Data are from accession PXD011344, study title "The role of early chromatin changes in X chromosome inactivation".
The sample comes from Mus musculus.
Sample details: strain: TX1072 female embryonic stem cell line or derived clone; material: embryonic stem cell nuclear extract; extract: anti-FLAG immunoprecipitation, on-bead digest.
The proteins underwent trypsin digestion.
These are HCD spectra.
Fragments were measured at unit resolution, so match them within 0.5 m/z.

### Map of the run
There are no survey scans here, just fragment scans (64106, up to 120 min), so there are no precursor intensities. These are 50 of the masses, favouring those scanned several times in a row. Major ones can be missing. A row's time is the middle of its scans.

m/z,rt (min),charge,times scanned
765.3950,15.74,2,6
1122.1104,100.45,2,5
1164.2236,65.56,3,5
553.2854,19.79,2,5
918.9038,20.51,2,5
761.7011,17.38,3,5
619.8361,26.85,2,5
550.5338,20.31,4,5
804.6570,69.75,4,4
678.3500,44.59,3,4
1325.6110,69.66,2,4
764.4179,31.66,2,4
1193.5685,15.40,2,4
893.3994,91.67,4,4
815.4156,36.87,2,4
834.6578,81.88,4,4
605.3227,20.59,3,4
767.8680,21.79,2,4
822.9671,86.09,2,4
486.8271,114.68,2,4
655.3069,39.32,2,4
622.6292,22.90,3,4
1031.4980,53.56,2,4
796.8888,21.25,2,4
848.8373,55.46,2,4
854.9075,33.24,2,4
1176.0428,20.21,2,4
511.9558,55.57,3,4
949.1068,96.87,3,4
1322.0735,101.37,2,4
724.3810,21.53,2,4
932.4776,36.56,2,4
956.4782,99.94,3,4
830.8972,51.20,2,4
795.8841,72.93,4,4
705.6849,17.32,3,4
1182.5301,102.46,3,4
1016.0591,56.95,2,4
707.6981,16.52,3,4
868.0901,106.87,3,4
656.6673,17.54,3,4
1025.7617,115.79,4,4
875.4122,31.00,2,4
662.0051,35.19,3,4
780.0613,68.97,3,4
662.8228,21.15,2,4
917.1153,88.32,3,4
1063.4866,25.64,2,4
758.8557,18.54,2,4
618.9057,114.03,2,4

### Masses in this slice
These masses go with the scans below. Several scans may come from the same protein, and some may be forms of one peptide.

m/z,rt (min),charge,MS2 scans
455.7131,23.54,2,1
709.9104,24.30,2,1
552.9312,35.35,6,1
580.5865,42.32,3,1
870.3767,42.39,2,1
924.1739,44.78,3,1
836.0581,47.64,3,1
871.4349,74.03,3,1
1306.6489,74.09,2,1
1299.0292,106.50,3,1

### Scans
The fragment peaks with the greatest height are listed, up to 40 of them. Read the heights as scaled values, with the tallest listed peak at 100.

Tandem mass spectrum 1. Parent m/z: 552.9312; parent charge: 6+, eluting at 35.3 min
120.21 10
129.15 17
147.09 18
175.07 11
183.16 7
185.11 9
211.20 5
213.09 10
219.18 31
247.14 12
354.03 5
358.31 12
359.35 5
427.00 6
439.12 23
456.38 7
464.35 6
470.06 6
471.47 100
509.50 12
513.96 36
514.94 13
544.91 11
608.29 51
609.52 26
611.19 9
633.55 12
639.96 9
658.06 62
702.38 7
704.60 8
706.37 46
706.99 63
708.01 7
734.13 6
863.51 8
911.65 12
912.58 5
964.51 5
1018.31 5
Likeliest peptide: SSSPTSHWKPLAPDPSDDEHDPVDSISRPR [very likely]
From: Unconventional myosin-XVIIIa (Myo18a, Q9JMH9)
Matched peaks: y6(2+) = 358.31, y9(2+) = 513.96, y11(2+) = 639.96, y12(2+) = 704.60, y16(2+) = 911.65, y16(3+) = 608.29, y19(3+) = 702.38, y5-NH3 = 611.19, a2 = 147.09, y1 or b2 = 175.07

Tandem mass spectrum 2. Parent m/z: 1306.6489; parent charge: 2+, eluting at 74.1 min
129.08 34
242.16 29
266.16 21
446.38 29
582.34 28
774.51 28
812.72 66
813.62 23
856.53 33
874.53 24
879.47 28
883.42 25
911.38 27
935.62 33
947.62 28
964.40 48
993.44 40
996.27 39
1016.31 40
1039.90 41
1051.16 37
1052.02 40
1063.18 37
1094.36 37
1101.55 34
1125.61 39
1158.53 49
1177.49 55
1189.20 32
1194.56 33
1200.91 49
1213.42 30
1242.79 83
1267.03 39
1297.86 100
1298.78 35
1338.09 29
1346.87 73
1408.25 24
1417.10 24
Likeliest peptide: KHELEMDLESLEAANQSLQADLK [very likely]
From: Unconventional myosin-XVIIIa (Myo18a, Q9JMH9)
Matched peaks: y4 = 446.38, y7 = 774.51, y9 = 1016.31, y11 = 1158.53, y22(2+) = 1242.79, b2 = 266.16, b7 = 883.42, b8 = 996.27, b9 = 1125.61, y1-H2O = 129.08, y2-H2O = 242.16, b10-H2O = 1194.56, precursor-H2O(2+) = 1297.86

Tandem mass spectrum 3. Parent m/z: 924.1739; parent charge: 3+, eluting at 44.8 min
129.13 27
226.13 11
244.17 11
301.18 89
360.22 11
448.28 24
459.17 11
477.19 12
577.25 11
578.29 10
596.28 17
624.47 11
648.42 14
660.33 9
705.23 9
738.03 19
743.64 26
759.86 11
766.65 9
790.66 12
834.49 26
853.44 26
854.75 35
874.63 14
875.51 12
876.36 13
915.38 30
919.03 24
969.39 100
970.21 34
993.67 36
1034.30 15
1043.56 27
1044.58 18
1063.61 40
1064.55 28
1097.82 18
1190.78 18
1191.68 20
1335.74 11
Likeliest peptide: FDKWQEPPPVKQVKPLPAPLDGQR [very likely]
From: U4/U6 small nuclear ribonucleoprotein Prp31 (Prpf31, Q8CCF0)
Matched peaks: y3 = 360.22, y8 = 853.44, y10 = 1063.61, y11 = 1191.68, y18(2+) = 969.39, y20(2+) = 1097.82, y21(2+) = 1190.78, b4 = 577.25, b5 = 705.23, b6 = 834.49, b13(2+) = 790.66, b14(2+) = 854.75, b18(2+) = 1043.56, b11-NH3 = 1335.74, y10+i = 1064.55

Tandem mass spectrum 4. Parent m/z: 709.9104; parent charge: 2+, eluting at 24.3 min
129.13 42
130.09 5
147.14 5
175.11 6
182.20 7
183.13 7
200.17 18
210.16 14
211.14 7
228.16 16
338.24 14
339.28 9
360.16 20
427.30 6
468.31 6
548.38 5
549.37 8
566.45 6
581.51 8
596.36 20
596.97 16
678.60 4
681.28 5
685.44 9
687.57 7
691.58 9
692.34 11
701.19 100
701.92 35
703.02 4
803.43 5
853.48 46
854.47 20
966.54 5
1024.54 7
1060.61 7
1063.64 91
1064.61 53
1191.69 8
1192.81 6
Against scan 3, this peptide measures about 1351.69 Da lighter. Recurring here: scan 3's y3, y8, y10 and y11.
Likeliest peptide: QVKPLPAPLDGQR [near certain]
From: U4/U6 small nuclear ribonucleoprotein Prp31 (Prpf31, Q8CCF0)
Matched peaks: y1 = 175.11, y3 = 360.16, y6 = 685.44, y8 = 853.48, y8(2+) = 427.30, y9 = 966.54, y10 = 1063.64, y11 = 1191.69, y11(2+) = 596.36, b2 = 228.16, b5 = 566.45, b2-H2O = 210.16, b3-H2O = 338.24, b5-H2O = 548.38, b5-NH3 = 549.37, a2 = 200.17, precursor-H2O(2+) = 701.19, y8+i = 854.47, y10+i = 1064.61, y11+i = 1192.81

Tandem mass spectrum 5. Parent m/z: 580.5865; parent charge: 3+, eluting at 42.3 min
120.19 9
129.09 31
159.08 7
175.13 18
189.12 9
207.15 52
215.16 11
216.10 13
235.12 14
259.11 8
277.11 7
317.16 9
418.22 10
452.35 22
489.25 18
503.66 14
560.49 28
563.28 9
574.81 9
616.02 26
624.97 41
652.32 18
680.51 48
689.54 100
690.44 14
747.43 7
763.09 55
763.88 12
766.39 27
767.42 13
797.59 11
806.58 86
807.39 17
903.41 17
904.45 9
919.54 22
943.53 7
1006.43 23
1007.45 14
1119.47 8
Likeliest peptide: GASFEELCHNYAQDR [near certain]
From: Unconventional myosin-XVIIIa (Myo18a, Q9JMH9)
Matched peaks: y1 = 175.13, y3 = 418.22, y4 = 489.25, y5 = 652.32, y6 = 766.39, y7 = 903.41, y7(2+) = 452.35, y8 = 1006.43, y8(2+) = 503.66, y9 = 1119.47, y9(2+) = 560.49, y10(2+) = 624.97, y11(2+) = 689.54, y12(2+) = 763.09, y13(2+) = 806.58, b2 = 129.09, b3 = 216.10, y10-H2O(2+) = 616.02, y11-H2O(2+) = 680.51, y13-H2O(2+) = 797.59, precursor-H2O(3+) = 574.81, Imm-F = 120.19, y6+i = 767.42, y7+i = 904.45, y8+i = 1007.45

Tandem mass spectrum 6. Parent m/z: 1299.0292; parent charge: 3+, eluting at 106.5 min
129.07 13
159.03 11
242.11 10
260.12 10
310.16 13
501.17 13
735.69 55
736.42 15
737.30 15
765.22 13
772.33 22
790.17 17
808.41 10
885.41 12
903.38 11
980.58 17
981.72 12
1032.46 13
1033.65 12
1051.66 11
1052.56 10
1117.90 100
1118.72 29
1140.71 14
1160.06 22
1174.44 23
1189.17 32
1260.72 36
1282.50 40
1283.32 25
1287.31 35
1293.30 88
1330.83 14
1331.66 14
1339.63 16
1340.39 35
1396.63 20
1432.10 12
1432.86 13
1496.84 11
Likeliest peptide: DGSASGTTLLEALDCILPPTRPTDKPLRLPLQDVYK via the M+1 peak [long shot]
From: Elongation factor 1-alpha 1 (Eef1a1, P10126), if the peptide is right
Matched peaks: y2 = 310.16, y6 = 765.22, y12(2+) = 735.69, y19(2+) = 1117.90, y20(2+) = 1174.44, y22(2+) = 1282.50, y23(2+) = 1339.63, y24(2+) = 1396.63, y25(2+) = 1432.10, y30(3+) = 1140.71, y35(3+) = 1260.72, b3 = 260.12, b9 = 790.17, b10 = 903.38, b11 = 1032.46, y1-H2O = 129.07, y23-H2O(2+) = 1330.83, b3-H2O = 242.11, b9-H2O = 772.33, b10-H2O = 885.41

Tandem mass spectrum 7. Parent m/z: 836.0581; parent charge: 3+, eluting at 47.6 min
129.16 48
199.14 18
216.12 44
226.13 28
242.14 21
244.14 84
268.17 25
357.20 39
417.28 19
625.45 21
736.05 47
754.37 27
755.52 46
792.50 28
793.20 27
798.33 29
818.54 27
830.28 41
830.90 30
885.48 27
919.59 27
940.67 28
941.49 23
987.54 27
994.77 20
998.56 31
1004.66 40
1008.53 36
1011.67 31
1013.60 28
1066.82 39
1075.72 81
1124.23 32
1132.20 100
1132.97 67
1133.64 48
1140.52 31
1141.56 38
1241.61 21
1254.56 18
Likeliest peptide: NEIQNRLEEDQEDMNELMKK [very likely]
From: Unconventional myosin-XVIIIa (Myo18a, Q9JMH9)
Matched peaks: y8 = 1008.53, y16(2+) = 1011.67, y17(2+) = 1075.72, y18(2+) = 1132.20, b2 = 244.14, b3 = 357.20, b10 = 1241.61, b16(2+) = 994.77, y1-H2O = 129.16, b2-H2O = 226.13, a2 = 216.12, y12(2+) or b6 = 755.52, y19(3+) or b13-H2O(2+) = 798.33, precursor-H2O(3+) = 830.28

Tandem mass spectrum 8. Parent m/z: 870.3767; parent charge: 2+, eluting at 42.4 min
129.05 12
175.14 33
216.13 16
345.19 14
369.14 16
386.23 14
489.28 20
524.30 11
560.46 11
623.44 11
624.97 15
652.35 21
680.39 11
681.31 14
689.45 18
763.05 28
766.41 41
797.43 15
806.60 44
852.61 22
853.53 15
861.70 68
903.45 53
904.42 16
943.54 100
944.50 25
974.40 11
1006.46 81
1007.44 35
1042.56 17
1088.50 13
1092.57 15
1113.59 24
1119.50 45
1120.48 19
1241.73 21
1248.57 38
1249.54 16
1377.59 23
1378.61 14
The same neutral mass as scan 5, in a different charge state and at about the same time. The peaks in common include scan 5's y7, y8, y9, y9(2+), y10(2+), y11(2+), y12(2+) and y13(2+).
Likeliest peptide: GASFEELCHNYAQDR [near certain]
From: Unconventional myosin-XVIIIa (Myo18a, Q9JMH9)
Matched peaks: y1 = 175.14, y4 = 489.28, y5 = 652.35, y6 = 766.41, y7 = 903.45, y8 = 1006.46, y9 = 1119.50, y9(2+) = 560.46, y10 = 1248.57, y10(2+) = 624.97, y11 = 1377.59, y11(2+) = 689.45, y12(2+) = 763.05, y13(2+) = 806.60, b2 = 129.05, b3 = 216.13, b9 = 974.40, b10 = 1088.50, y11-H2O(2+) = 680.39, y13-H2O(2+) = 797.43, b4-H2O = 345.19, precursor-H2O(2+) = 861.70, y7+i = 904.42, y8+i = 1007.44, y9+i = 1120.48, y10+i = 1249.54, y11+i = 1378.61

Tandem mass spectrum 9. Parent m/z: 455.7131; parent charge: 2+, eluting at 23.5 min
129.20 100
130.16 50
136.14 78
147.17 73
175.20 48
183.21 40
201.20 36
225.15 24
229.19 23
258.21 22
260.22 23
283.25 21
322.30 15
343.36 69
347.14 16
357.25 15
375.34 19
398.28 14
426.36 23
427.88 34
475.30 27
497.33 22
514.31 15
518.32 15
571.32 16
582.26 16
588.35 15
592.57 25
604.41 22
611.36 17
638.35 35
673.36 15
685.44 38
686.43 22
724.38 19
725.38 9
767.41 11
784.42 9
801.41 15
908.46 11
Likeliest peptide: unknown

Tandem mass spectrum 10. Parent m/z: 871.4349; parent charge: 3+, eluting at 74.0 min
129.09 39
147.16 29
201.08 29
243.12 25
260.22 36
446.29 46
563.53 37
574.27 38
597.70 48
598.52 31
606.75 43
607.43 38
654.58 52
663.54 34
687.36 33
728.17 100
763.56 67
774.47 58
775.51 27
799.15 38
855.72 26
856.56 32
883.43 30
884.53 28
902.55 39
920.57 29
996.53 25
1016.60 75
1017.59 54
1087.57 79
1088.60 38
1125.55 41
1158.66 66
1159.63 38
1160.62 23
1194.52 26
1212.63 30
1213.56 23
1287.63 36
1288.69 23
The same neutral mass as scan 2, in a different charge state and at about the same time. The peaks in common include that scan's b7, b8, b9, y4, y7, y9 and y11.
Likeliest peptide: KHELEMDLESLEAANQSLQADLK [near certain]
From: Unconventional myosin-XVIIIa (Myo18a, Q9JMH9)
Matched peaks: y1 = 147.16, y2 = 260.22, y4 = 446.29, y5 = 574.27, y6 = 687.36, y7 = 774.47, y8 = 902.55, y9 = 1016.60, y10 = 1087.57, y11 = 1158.66, y12 = 1287.63, b7 = 883.43, b8 = 996.53, b9 = 1125.55, b9(2+) = 563.53, b10 = 1212.63, b10(2+) = 606.75, b11(2+) = 663.54, b12(2+) = 728.17, b13(2+) = 763.56, b14(2+) = 799.15, b15(2+) = 855.72, y1-H2O = 129.09, y2-NH3 = 243.12, b10-H2O = 1194.52, b11-H2O(2+) = 654.58, y7+i = 775.51, y9+i = 1017.59, y10+i = 1088.60, y11+i = 1159.63, b10+i = 1213.56, y12+i = 1288.69

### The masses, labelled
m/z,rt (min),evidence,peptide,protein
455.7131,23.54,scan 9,unassigned,-
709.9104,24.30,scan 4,QVKPLPAPLDGQR,Prpf31
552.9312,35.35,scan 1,SSSPTSHWKPLAPDPSDDEHDPVDSISRPR,Myo18a
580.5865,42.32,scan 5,GASFEELCHNYAQDR,Myo18a
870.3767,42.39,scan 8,GASFEELCHNYAQDR,Myo18a
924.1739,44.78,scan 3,FDKWQEPPPVKQVKPLPAPLDGQR,Prpf31
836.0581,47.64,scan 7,NEIQNRLEEDQEDMNELMKK,Myo18a
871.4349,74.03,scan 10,KHELEMDLESLEAANQSLQADLK,Myo18a
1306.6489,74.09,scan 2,KHELEMDLESLEAANQSLQADLK,Myo18a
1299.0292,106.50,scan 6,DGSASGTTLLEALDCILPPTRPTDKPLRLPLQDVYK via the M+1 peak (only a guess),"Eef1a1, if the peptide is right"

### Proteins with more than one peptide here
- Scans 1, 2, 5, 7, 8 and 10: 4 peptides of Unconventional myosin-XVIIIa (Myo18a, Q9JMH9). These scans cover residues 802-816, 1738-1757, 1897-1919 and 2001-2030 of its 2050 residues.
- Scans 3 and 4: 2 peptides of U4/U6 small nuclear ribonucleoprotein Prp31 (Prpf31, Q8CCF0). These scans cover residues 328-351 of its 499 residues.